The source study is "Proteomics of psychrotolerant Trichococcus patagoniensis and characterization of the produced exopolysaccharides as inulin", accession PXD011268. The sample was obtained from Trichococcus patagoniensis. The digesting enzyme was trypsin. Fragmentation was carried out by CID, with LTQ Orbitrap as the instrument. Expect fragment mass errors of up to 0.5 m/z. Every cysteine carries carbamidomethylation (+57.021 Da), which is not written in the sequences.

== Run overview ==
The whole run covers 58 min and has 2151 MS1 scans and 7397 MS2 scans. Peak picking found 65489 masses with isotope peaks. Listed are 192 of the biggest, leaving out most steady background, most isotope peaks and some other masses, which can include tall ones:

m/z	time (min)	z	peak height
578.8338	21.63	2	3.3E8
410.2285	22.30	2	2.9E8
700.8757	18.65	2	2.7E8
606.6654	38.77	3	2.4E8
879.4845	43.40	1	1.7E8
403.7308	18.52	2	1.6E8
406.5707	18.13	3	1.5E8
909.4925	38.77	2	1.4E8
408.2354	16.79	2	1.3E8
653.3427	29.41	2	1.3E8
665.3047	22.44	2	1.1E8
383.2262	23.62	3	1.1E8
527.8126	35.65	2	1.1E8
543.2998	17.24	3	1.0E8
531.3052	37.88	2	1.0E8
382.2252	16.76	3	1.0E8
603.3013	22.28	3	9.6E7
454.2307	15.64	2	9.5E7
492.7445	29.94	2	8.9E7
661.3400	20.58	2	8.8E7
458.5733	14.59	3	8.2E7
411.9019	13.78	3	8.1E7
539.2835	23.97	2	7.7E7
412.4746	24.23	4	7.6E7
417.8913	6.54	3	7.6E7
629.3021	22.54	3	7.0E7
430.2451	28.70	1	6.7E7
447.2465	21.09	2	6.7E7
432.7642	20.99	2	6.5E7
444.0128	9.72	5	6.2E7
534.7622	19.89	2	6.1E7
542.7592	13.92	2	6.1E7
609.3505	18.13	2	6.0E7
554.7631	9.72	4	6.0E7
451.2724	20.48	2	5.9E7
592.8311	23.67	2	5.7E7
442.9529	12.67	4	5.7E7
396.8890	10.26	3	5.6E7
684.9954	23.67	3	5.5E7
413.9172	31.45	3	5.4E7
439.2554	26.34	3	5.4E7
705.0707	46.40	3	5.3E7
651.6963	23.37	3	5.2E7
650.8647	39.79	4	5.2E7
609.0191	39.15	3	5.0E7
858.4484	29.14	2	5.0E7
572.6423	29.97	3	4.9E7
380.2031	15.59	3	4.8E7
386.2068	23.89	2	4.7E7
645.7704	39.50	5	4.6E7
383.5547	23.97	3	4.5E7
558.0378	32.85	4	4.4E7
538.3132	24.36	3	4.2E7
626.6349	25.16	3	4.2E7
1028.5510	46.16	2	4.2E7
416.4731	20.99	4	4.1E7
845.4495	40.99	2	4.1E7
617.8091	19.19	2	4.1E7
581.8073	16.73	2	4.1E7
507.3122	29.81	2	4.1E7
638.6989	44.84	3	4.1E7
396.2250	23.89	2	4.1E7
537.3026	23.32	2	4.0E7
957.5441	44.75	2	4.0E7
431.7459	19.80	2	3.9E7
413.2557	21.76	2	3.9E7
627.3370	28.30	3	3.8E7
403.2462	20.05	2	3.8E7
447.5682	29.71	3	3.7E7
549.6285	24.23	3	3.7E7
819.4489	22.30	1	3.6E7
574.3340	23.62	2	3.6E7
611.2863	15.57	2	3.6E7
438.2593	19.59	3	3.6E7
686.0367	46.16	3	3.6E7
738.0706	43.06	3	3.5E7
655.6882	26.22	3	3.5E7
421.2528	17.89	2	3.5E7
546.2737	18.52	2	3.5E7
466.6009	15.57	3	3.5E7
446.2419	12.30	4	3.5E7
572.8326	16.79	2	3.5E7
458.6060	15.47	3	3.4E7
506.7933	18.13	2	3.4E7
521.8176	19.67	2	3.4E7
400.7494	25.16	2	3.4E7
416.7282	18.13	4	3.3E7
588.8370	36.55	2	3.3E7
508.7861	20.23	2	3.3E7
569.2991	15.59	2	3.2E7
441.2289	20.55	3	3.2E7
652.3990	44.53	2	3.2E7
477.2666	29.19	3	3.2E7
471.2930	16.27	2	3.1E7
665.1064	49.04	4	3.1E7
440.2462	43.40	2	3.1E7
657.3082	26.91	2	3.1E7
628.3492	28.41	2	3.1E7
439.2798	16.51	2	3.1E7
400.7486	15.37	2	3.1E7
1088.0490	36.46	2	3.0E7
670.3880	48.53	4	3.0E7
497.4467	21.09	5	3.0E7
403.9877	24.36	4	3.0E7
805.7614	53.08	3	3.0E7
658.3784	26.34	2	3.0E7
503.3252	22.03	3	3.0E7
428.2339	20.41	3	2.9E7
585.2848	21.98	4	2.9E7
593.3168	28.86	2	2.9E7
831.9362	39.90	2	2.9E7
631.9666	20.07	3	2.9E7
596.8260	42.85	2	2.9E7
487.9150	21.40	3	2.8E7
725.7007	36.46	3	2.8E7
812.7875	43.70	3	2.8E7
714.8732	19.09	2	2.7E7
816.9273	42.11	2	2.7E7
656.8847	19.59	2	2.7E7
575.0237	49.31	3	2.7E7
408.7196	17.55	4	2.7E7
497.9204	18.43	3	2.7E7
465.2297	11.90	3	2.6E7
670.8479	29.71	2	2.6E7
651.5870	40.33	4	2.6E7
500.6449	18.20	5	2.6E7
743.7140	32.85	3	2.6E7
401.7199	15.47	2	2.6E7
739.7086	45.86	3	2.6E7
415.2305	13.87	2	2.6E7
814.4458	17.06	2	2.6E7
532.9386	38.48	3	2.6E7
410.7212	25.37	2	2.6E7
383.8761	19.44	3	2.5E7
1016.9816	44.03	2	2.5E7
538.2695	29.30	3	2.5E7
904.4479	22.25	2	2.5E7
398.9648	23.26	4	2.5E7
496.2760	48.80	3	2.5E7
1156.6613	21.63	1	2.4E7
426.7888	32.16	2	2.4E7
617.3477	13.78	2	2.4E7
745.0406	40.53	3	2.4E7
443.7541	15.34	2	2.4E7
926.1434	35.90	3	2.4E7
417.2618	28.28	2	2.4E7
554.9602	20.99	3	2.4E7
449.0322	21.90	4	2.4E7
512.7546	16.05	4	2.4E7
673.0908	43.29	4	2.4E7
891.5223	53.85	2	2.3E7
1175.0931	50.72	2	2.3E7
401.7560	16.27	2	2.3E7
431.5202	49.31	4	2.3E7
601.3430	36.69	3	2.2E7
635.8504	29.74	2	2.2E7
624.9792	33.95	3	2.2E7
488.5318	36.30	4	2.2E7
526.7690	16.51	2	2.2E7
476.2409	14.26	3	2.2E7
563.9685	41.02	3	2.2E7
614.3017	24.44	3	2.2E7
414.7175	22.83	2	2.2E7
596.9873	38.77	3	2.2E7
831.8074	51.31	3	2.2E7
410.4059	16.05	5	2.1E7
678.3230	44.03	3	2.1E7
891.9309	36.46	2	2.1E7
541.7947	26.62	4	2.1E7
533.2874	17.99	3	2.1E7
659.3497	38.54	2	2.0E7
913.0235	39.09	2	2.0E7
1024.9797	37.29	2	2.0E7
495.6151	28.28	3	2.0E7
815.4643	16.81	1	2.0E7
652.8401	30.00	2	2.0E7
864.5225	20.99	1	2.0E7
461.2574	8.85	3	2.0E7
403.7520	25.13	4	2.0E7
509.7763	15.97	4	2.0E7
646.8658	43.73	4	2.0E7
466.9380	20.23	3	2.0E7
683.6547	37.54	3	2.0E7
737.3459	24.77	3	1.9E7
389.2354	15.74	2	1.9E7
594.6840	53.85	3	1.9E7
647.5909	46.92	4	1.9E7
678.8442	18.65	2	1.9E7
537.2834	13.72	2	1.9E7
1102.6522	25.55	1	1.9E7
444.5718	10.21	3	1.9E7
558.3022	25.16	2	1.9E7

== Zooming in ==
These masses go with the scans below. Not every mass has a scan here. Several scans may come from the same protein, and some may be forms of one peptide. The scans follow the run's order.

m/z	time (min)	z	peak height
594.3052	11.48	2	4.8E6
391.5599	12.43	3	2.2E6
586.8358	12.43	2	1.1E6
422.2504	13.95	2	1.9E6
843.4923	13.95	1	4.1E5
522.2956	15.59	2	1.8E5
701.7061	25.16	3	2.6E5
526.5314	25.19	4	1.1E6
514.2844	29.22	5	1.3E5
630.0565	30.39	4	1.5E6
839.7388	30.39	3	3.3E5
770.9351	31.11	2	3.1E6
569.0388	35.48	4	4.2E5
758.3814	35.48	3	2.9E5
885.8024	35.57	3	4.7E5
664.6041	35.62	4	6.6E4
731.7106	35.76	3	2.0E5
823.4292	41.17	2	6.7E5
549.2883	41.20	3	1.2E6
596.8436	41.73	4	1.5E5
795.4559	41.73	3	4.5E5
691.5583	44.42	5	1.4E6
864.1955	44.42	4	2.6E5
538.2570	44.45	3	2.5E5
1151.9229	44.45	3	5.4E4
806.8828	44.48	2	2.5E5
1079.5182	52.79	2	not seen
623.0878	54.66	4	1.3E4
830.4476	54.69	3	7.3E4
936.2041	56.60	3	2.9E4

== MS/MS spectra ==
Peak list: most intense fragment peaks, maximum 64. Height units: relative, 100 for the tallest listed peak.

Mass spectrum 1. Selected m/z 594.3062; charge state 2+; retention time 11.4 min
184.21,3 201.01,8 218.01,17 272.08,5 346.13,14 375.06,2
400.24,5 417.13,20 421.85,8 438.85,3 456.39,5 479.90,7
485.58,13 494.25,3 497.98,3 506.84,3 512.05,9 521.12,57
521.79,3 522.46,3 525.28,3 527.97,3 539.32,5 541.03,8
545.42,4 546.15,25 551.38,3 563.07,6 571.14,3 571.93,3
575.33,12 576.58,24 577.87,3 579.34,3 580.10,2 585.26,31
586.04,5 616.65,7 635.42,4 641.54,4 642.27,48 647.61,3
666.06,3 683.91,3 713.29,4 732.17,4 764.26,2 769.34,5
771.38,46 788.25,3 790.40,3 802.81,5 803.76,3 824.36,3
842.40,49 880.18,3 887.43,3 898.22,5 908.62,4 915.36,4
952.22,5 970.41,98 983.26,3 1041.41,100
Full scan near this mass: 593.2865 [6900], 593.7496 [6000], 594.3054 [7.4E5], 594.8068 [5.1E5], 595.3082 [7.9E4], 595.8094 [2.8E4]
Ion assignments: no assignments
ID: unassigned

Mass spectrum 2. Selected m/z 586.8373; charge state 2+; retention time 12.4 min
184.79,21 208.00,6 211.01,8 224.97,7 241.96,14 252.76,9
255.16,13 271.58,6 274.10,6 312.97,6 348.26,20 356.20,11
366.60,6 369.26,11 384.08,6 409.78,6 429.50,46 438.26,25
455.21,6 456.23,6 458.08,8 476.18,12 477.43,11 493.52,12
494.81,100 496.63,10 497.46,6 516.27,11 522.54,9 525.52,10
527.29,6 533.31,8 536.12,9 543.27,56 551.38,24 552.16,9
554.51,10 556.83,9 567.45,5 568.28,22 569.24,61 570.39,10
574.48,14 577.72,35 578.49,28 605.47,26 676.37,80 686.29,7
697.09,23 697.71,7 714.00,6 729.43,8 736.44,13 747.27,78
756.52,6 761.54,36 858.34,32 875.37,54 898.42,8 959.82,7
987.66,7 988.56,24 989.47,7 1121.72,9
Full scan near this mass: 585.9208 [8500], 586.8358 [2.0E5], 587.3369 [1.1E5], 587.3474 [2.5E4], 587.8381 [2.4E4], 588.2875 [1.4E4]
Ion assignments: y10++ 494.81, y7 676.37, y8 747.27, y9 875.37, parent-H2O++ 577.72, y6 605.47, y9++ 438.26, y10 988.56, y11++ or b6-NH3 551.38, b7 697.09, b6 568.28, y4 348.26, y5 476.18, y5-H2O 458.08, y10 M+1 989.47
ID: AIIQAAEKSGGK
Reliability: confident
Could also be: none
From: Cell shape-determining protein MreB (mreB, A0A2T5IN65)

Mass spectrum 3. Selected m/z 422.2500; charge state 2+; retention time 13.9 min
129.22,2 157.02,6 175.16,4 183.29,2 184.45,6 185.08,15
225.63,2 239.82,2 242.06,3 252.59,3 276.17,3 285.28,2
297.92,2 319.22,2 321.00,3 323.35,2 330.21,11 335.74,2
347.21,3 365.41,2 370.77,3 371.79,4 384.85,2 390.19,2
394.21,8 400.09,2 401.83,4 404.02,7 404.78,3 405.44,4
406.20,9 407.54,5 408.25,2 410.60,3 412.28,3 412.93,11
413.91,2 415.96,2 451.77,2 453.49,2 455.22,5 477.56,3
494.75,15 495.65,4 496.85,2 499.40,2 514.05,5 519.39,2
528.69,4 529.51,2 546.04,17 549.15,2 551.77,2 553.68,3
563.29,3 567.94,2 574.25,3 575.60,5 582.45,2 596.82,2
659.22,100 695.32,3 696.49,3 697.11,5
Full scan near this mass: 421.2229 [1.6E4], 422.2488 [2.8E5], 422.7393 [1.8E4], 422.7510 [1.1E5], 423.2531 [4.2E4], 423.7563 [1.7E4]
Relative to scan 2, the neutral mass is about 329.17 Da lighter. The peaks in common include that scan's b7. Shifted by that mass, divided by the ion's charge: scan 2's y6 to 276.17 (y2 here), y7 to 347.21 (y3 here), y9 to 546.04 (y5 here), y10 to 659.22 (y6 here), y10++ to 330.21 (y6++ here).
Ion assignments: y6 659.22, y5 546.04, b2 185.08, parent-H2O++ 412.93, y6++ 330.21, a2 157.02, b7 697.11, y2 276.17, y3 347.21
ID: AIIQAAEK
Reliability: probable
Could also be: none
From: Cell shape-determining protein MreB (mreB, A0A2T5IN65)

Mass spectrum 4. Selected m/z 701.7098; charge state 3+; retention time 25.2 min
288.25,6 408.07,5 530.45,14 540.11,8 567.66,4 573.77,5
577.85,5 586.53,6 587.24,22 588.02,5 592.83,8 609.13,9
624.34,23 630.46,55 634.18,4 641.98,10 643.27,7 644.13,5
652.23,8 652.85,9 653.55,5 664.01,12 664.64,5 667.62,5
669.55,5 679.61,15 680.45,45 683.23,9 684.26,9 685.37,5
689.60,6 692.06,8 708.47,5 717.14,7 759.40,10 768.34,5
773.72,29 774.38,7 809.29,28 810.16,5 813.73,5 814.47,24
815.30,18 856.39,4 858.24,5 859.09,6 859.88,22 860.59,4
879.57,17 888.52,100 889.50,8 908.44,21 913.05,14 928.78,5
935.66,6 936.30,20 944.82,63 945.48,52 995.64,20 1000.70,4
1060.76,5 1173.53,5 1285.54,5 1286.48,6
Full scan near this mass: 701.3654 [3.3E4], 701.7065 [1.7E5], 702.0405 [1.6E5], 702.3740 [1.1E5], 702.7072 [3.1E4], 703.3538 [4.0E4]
Ion assignments: y15++ 888.52, y16++ 944.82, y16+++ 630.46, y12++ 773.72, y13++ 809.29, y14++ 859.88, b16++ 908.44, y17++ 995.64, y15-H2O++ 879.57, b12++ 641.98, y10++ 652.85, y13+++ or y8++ 540.11, y15+++ 592.83, y2 288.25
ID: ITIGTALEPEKEEKM[Oxidation]EIR
Reliability: confident
Could also be: none
From: Cell shape-determining protein MreB (mreB, A0A2T5IN65)

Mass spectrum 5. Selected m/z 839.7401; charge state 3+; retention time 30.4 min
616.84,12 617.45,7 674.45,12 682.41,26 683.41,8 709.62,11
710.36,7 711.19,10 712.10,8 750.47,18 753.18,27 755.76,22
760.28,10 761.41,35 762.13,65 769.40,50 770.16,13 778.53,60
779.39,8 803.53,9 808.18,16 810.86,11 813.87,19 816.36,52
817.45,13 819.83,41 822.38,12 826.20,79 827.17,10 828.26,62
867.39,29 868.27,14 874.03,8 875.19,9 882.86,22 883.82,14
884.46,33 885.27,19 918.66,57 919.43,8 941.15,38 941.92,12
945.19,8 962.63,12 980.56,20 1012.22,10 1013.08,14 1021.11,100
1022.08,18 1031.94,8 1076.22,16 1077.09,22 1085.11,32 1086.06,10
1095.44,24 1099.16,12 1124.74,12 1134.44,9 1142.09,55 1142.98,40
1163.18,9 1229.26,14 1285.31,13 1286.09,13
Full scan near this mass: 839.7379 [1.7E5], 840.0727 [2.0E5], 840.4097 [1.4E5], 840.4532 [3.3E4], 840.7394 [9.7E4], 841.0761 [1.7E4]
Ion assignments: y18++ 1021.11, b14++ 826.20, y14++ 778.53, b16++ 918.66, y20++ 1142.09, y21+++ 816.36, b13++ 769.40, y17++ 941.15, y16++ 884.46, y19++ 1085.11, y8 867.39, y7 753.18, y6 682.41, y10 1095.44, b15++ 882.86, y9 980.56, b6 750.47, y8 M+1 868.27, y11++ 616.84, y12++ 674.45, b21-H2O++ 1163.18, y6 M+1 683.41, b15-H2O++ 874.03
ID: AYNQCLVLHADHDLNASTFTAR
Reliability: confident
Could also be: none
From: Citrate synthase (C8U37_101224, A0A2T5IRC6)

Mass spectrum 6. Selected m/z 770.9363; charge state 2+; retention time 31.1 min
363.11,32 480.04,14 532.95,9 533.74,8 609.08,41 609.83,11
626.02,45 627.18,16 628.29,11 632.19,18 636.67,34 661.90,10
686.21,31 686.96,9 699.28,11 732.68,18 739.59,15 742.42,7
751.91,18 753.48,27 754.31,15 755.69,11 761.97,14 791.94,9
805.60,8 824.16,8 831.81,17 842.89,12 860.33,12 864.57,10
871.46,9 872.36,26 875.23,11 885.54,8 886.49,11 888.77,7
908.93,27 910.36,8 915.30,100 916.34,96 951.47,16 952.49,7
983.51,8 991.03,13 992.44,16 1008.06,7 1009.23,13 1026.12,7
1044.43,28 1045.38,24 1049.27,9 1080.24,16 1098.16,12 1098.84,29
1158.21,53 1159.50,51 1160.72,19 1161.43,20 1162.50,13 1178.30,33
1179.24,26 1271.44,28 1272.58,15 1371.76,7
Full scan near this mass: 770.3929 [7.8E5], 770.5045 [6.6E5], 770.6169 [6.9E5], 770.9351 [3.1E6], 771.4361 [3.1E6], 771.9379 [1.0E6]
Ion assignments: y9 915.30, y11 1158.21, b6 626.02, b6-NH3 609.08, y12++ 636.67, b12 1178.30, y3 363.11, y13++ 686.21, y10 1044.43, y12 1271.44, b12 M+1 1179.24, y10 M+1 1045.38, b12-NH3 1161.43, y6 632.19, b6 M+1 627.18, y12 M+1 1272.58, parent-H2O++ 761.97, b5-NH3 480.04, b12-NH3 M+1 1162.50, y5 532.95, y10-H2O 1026.12, y14++ 742.42
ID: GIVLNEPSVVAVDTK
Reliability: confident
Could also be: none
From: Cell shape-determining protein MreB (mreB, A0A2T5IN65)

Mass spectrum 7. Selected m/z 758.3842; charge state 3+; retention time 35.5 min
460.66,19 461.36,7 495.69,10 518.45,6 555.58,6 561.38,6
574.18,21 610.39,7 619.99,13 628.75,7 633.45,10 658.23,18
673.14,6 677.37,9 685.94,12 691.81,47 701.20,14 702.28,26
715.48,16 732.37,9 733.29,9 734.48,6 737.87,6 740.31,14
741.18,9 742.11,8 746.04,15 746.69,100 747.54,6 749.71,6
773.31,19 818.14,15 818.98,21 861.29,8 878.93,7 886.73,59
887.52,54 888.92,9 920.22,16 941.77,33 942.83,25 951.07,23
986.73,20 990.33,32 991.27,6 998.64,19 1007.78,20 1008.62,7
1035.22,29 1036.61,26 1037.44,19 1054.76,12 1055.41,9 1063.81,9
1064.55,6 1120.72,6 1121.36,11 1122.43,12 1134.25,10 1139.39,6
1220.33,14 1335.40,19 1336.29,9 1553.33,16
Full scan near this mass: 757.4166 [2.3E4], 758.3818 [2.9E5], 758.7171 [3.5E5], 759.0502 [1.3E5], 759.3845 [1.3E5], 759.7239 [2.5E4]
Ion assignments: y15++ 886.73, y18+++ 691.81, b9-H2O 990.33, y6 702.28, y16++ 951.07, y5 574.18, b18++ 1007.78, y17++ 986.73, y8++ 460.66, y7 773.31, y17+++ 658.23, y19+++ 715.48, b11++ 619.99, b10-H2O 1121.36, y11++ 633.45, b12++ 677.37, b7-H2O 733.29, b19-NH3++ or b19-H2O++ 1055.41, b8-H2O 861.29, b10 1139.39, y9++ 518.45
ID: EATAQHLQEMVDFAKAENIK
Reliability: confident
Could also be: none
From: Zinc transport system substrate-binding protein (C8U37_10214, A0A2T5IQ09)

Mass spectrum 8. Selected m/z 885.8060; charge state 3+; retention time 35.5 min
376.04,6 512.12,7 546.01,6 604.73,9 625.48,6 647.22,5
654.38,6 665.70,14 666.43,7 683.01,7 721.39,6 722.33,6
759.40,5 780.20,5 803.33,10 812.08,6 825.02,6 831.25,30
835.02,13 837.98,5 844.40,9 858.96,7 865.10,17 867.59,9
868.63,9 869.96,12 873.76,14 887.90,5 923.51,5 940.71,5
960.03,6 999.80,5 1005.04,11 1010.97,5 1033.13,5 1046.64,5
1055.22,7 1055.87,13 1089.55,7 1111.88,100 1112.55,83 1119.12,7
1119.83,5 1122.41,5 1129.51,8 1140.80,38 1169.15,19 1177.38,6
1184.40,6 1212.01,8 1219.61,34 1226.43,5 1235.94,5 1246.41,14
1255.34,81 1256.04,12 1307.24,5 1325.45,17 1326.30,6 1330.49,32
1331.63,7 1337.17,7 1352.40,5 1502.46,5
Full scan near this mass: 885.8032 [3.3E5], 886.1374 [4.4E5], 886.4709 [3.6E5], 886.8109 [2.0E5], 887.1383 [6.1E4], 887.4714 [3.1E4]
Ion assignments: b20++ 1111.88, b24++ 1255.34, b21++ 1140.80, b23++ 1219.61, y13 1330.49, b22++ 1169.15, b12 1325.45, y13++ 665.70, b24-NH3++ or b24-H2O++ 1246.41, b8 835.02, b19++ 1055.87, b18++ 1005.04, y21++ 1089.55, y13 M+1 1331.63, y14++ 722.33, y6 546.01, b12 M+1 1326.30, y4 376.04, y7 647.22
ID: SKYVGSVNLTYIPLSEKETIGGTAQ
Reliability: confident
Could also be: none
From: Citrate synthase (C8U37_101224, A0A2T5IRC6)

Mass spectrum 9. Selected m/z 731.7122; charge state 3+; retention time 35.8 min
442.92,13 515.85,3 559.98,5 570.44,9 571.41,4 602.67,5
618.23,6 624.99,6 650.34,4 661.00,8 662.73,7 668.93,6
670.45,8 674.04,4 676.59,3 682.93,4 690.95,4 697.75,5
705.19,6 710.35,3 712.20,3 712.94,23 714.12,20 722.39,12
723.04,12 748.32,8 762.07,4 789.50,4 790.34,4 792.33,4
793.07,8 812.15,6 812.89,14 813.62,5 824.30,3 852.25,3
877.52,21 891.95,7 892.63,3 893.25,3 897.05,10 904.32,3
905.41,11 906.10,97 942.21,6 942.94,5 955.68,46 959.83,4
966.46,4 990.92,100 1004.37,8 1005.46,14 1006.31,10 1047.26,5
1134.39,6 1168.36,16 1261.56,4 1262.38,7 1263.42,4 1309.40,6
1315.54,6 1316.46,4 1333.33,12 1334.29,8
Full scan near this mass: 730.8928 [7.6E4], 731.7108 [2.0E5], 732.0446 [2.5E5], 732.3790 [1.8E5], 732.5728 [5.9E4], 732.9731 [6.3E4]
Ion assignments: y18++ 990.92, y16++ 906.10, y17++ 955.68, y12++ 712.94, y15++ 877.52, y14++ or b15++ 812.89, y8++ 442.92, y5 570.44, y18+++ 661.00, y13++ 748.32, a7 670.45, y11 1261.56, y5 M+1 571.41, b14++ 762.07
ID: VLAVGEEAYM[Oxidation]MVGRTPANIR
Reliability: possible
Could also be: VLAVGEEAYMM[Oxidation]VGRTPANIR [unlikely]
Localization is not certain.
From: Cell shape-determining protein MreB (mreB, A0A2T5IN65)

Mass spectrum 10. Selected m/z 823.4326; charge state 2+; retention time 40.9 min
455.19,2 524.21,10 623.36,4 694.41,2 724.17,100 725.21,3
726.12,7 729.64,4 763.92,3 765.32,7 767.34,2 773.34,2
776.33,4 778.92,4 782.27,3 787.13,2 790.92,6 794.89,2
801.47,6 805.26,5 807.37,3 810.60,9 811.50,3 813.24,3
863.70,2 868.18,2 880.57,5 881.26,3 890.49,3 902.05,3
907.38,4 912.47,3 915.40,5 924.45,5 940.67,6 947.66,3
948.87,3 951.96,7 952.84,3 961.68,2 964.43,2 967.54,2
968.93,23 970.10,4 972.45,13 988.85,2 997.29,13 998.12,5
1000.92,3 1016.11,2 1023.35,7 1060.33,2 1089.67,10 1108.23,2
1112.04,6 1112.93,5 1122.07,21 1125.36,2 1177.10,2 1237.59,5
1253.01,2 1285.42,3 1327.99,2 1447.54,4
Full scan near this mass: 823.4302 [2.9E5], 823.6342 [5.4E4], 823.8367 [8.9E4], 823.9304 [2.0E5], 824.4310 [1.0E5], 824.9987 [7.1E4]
Ion assignments: y13++ 724.17, y4 524.21, b10 1023.35, y11 1237.59, y5 623.36, y13 1447.54, b7 782.27, y6 694.41
ID: VVPLEDEVAAVYADR
Reliability: confident
Could also be: none
From: Zinc transport system substrate-binding protein (C8U37_10214, A0A2T5IQ09)

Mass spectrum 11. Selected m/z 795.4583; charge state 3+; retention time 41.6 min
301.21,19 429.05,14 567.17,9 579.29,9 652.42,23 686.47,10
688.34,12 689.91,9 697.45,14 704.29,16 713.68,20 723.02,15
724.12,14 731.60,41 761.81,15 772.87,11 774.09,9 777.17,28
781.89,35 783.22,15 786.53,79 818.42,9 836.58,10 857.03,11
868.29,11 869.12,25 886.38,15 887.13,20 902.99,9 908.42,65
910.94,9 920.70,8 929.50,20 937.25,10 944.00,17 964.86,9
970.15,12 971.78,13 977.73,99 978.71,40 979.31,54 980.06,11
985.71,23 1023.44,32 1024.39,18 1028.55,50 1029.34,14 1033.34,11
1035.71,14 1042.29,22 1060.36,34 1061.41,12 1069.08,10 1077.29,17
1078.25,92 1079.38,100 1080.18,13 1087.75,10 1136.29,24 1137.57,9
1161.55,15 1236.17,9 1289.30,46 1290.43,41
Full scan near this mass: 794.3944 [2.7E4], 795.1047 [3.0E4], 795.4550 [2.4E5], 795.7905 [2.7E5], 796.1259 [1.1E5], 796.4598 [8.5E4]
Ion assignments: y20++ 1079.38, y16++ 908.42, y18++ 979.31, y21++ 1136.29, b17++ 929.50, y3 301.21, y17++ 944.00, y12++ 688.34, b17-H2O++ 920.70
ID: IISIAAPESQLEKTYNVIIPGK
Reliability: confident
Could also be: none
From: Beta sliding clamp (C8U37_11353, A0A2T5IIJ4)

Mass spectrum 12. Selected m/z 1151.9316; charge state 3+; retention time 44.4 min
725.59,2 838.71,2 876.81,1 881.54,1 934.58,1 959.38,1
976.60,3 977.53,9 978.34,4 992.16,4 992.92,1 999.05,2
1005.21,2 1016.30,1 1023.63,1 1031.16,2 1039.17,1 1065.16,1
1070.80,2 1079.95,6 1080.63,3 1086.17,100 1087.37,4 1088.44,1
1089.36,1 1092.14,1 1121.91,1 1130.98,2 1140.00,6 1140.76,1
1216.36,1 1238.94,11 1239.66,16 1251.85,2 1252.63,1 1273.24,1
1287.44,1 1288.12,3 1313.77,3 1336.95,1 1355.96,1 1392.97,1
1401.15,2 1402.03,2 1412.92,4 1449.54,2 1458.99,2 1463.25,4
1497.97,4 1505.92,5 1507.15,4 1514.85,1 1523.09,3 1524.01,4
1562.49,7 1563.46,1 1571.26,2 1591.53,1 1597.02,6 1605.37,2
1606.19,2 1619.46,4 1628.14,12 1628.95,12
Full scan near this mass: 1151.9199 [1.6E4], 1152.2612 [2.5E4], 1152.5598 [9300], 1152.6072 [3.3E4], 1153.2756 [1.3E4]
Ion assignments: y29+++ 1086.17, y29++ 1628.14, b23++ 1238.94, y8 977.53, b28++ 1562.49, b27++ 1505.92, y29-H2O++ 1619.46, y17++ 992.16, y8 M+1 978.34, b26++ 1412.92, y26++ 1458.99, y25++ 1401.15
ID: VVPLEDEVAAVYADRTFESGGRDPHIWLSPK
Reliability: confident
Could also be: none
From: Zinc transport system substrate-binding protein (C8U37_10214, A0A2T5IQ09)

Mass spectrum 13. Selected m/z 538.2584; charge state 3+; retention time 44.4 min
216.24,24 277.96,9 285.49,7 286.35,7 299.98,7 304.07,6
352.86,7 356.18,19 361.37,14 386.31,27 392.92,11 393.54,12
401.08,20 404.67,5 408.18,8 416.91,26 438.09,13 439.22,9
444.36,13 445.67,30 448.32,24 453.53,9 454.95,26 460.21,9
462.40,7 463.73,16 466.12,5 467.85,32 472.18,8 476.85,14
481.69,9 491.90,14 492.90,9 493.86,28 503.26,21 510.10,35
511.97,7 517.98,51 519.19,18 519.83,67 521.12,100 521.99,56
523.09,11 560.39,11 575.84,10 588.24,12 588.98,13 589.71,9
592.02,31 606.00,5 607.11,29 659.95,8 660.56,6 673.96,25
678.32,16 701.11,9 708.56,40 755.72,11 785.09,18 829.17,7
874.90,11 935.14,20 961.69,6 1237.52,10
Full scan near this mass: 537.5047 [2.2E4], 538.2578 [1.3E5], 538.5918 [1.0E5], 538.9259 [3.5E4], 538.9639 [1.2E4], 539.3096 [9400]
Ion assignments: b8++ 467.85, y5 607.11, b8 935.14, y6 678.32, b5-H2O 588.24, y5++ 304.07, b5 606.00
ID: VFDMLSEIAESDTR
Reliability: probable
Could also be: none
From: Citrate synthase (C8U37_101224, A0A2T5IRC6)

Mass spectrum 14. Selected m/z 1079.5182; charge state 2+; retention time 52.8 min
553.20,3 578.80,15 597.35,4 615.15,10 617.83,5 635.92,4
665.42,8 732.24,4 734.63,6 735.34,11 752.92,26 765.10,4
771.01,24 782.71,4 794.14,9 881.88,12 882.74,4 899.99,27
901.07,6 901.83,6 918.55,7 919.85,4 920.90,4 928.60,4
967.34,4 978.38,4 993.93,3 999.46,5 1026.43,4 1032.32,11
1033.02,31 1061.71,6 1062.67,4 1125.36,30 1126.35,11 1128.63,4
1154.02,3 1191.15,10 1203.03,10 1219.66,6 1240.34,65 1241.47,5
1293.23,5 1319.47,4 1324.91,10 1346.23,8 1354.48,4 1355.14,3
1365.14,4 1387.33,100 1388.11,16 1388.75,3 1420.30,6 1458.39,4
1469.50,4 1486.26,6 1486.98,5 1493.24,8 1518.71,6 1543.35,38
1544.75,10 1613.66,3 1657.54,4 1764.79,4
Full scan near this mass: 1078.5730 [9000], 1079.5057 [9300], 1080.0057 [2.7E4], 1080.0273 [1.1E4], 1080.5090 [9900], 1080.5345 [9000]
Ion assignments: y11 1387.33, y10 1240.34, y13 1543.35, y9 1125.36, y9 M+1 1126.35, b6 615.15, y6 794.14, b9 918.55, y10 M+1 1241.47, y17++ 978.38, y12-NH3 1469.50, b6-H2O 597.35
ID: TTVSLLGVFDPYAEDMDER
Reliability: confident
Could also be: none
From: Citrate synthase (C8U37_101224, A0A2T5IRC6)

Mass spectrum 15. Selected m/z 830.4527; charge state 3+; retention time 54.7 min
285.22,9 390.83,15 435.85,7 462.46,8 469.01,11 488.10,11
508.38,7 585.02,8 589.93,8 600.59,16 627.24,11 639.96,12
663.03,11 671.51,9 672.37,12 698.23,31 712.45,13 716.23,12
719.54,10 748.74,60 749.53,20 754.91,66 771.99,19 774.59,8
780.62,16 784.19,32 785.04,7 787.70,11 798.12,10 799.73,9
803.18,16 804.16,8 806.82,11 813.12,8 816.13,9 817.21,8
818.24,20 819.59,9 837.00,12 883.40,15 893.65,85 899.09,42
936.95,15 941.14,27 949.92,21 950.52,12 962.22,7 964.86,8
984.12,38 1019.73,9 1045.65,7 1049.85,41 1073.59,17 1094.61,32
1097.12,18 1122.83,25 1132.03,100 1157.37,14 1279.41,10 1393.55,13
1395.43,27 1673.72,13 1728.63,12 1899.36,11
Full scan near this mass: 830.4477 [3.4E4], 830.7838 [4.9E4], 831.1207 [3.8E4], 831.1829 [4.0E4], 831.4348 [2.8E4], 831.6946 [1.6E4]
Ion assignments: y21++ 1132.03, b17++ 893.65, b20++ 1049.85, y9 1094.61, b14++ 698.23, b14 1395.43, y21-H2O++ 1122.83, y14++ 803.18, y3 390.83, b16 1673.72, b18++ 950.52, y11++ 639.96, b16++ 837.00, b13++ 663.03, y7-H2O 798.12, y11 1279.41, y7 816.13, y5 589.93
ID: LIPASSSTQIVLNAYDLLQATDR
Reliability: probable
Could also be: none
From: Beta sliding clamp (C8U37_11353, A0A2T5IIJ4)

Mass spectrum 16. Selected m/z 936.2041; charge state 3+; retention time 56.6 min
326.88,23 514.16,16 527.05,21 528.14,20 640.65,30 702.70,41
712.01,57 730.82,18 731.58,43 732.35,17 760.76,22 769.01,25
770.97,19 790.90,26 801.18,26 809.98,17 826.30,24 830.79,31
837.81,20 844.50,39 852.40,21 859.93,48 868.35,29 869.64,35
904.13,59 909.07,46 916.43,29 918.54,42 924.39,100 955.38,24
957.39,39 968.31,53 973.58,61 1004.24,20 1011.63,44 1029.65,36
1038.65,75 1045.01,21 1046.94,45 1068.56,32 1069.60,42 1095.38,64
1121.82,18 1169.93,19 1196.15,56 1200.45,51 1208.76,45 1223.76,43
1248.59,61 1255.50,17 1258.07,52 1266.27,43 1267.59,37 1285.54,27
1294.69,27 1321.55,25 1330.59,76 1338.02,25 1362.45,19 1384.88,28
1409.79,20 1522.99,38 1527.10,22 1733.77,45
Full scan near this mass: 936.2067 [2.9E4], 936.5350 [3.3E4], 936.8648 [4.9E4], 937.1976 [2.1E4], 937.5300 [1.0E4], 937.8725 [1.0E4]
Ion assignments: b26++ 1330.59, b21++ 1038.65, b22++ 1095.38, y20++ 1046.94, y6 731.58, y8 957.39, y7 844.50, b19-H2O++ 916.43, y12 1285.54, y7-H2O 826.30, b10++ 527.05, y24+++ 837.81, b5 514.16
ID: VPVFAAEKPLDAVALGTGILLNNIDQK
Reliability: probable
Could also be: none
From: Cell shape-determining protein MreB (mreB, A0A2T5IN65)

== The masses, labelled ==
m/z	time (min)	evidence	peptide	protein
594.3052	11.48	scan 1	unassigned	-
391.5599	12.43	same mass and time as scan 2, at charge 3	AIIQAAEKSGGK	mreB
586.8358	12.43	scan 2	AIIQAAEKSGGK	mreB
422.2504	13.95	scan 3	AIIQAAEK	mreB
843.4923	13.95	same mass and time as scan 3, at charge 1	AIIQAAEK	mreB
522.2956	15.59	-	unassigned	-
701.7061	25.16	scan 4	ITIGTALEPEKEEKM[Oxidation]EIR	mreB
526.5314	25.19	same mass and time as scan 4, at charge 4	ITIGTALEPEKEEKM[Oxidation]EIR	mreB
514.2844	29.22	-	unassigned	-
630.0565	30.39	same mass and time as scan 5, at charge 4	AYNQCLVLHADHDLNASTFTAR	Citrate synthase (A0A2T5IRC6)
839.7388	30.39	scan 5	AYNQCLVLHADHDLNASTFTAR	Citrate synthase (A0A2T5IRC6)
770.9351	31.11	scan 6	GIVLNEPSVVAVDTK	mreB
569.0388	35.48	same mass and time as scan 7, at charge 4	EATAQHLQEMVDFAKAENIK	Zinc transport system substrate-binding protein (A0A2T5IQ09)
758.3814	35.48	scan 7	EATAQHLQEMVDFAKAENIK	Zinc transport system substrate-binding protein (A0A2T5IQ09)
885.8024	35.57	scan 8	SKYVGSVNLTYIPLSEKETIGGTAQ	Citrate synthase (A0A2T5IRC6)
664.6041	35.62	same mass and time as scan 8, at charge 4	SKYVGSVNLTYIPLSEKETIGGTAQ	Citrate synthase (A0A2T5IRC6)
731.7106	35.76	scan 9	VLAVGEEAYM[Oxidation]MVGRTPANIR (site uncertain)	mreB
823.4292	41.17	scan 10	VVPLEDEVAAVYADR	Zinc transport system substrate-binding protein (A0A2T5IQ09)
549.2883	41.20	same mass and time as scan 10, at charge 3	VVPLEDEVAAVYADR	Zinc transport system substrate-binding protein (A0A2T5IQ09)
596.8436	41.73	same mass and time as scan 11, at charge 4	IISIAAPESQLEKTYNVIIPGK	Beta sliding clamp (A0A2T5IIJ4)
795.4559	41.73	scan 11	IISIAAPESQLEKTYNVIIPGK	Beta sliding clamp (A0A2T5IIJ4)
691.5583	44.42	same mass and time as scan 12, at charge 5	VVPLEDEVAAVYADRTFESGGRDPHIWLSPK	Zinc transport system substrate-binding protein (A0A2T5IQ09)
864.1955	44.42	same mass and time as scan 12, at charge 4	VVPLEDEVAAVYADRTFESGGRDPHIWLSPK	Zinc transport system substrate-binding protein (A0A2T5IQ09)
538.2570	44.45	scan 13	VFDMLSEIAESDTR	Citrate synthase (A0A2T5IRC6)
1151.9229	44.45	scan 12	VVPLEDEVAAVYADRTFESGGRDPHIWLSPK	Zinc transport system substrate-binding protein (A0A2T5IQ09)
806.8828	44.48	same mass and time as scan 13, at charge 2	VFDMLSEIAESDTR	Citrate synthase (A0A2T5IRC6)
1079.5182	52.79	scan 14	TTVSLLGVFDPYAEDMDER	Citrate synthase (A0A2T5IRC6)
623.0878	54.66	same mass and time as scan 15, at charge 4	LIPASSSTQIVLNAYDLLQATDR	Beta sliding clamp (A0A2T5IIJ4)
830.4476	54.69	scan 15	LIPASSSTQIVLNAYDLLQATDR	Beta sliding clamp (A0A2T5IIJ4)
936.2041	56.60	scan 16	VPVFAAEKPLDAVALGTGILLNNIDQK	mreB

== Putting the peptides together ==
- Scans 2, 3, 4, 6, 9 and 16: 6 peptides of Cell shape-determining protein MreB (mreB, A0A2T5IN65). These scans cover residues 22-36, 40-59, 112-123, 207-224 and 300-326 of its 350 residues.
- Scans 5, 8, 13 and 14: 4 peptides of Citrate synthase (C8U37_101224, A0A2T5IRC6). These scans cover residues 97-115, 173-194, 226-239 and 358-382 of its 382 residues.
- Scans 7, 10 and 12: 3 peptides of Zinc transport system substrate-binding protein (C8U37_10214, A0A2T5IQ09). These scans cover residues 111-141 and 222-241 of its 291 residues.
- Scans 11 and 15: 2 peptides of Beta sliding clamp (C8U37_11353, A0A2T5IIJ4). These scans cover residues 187-208 and 256-278 of its 383 residues.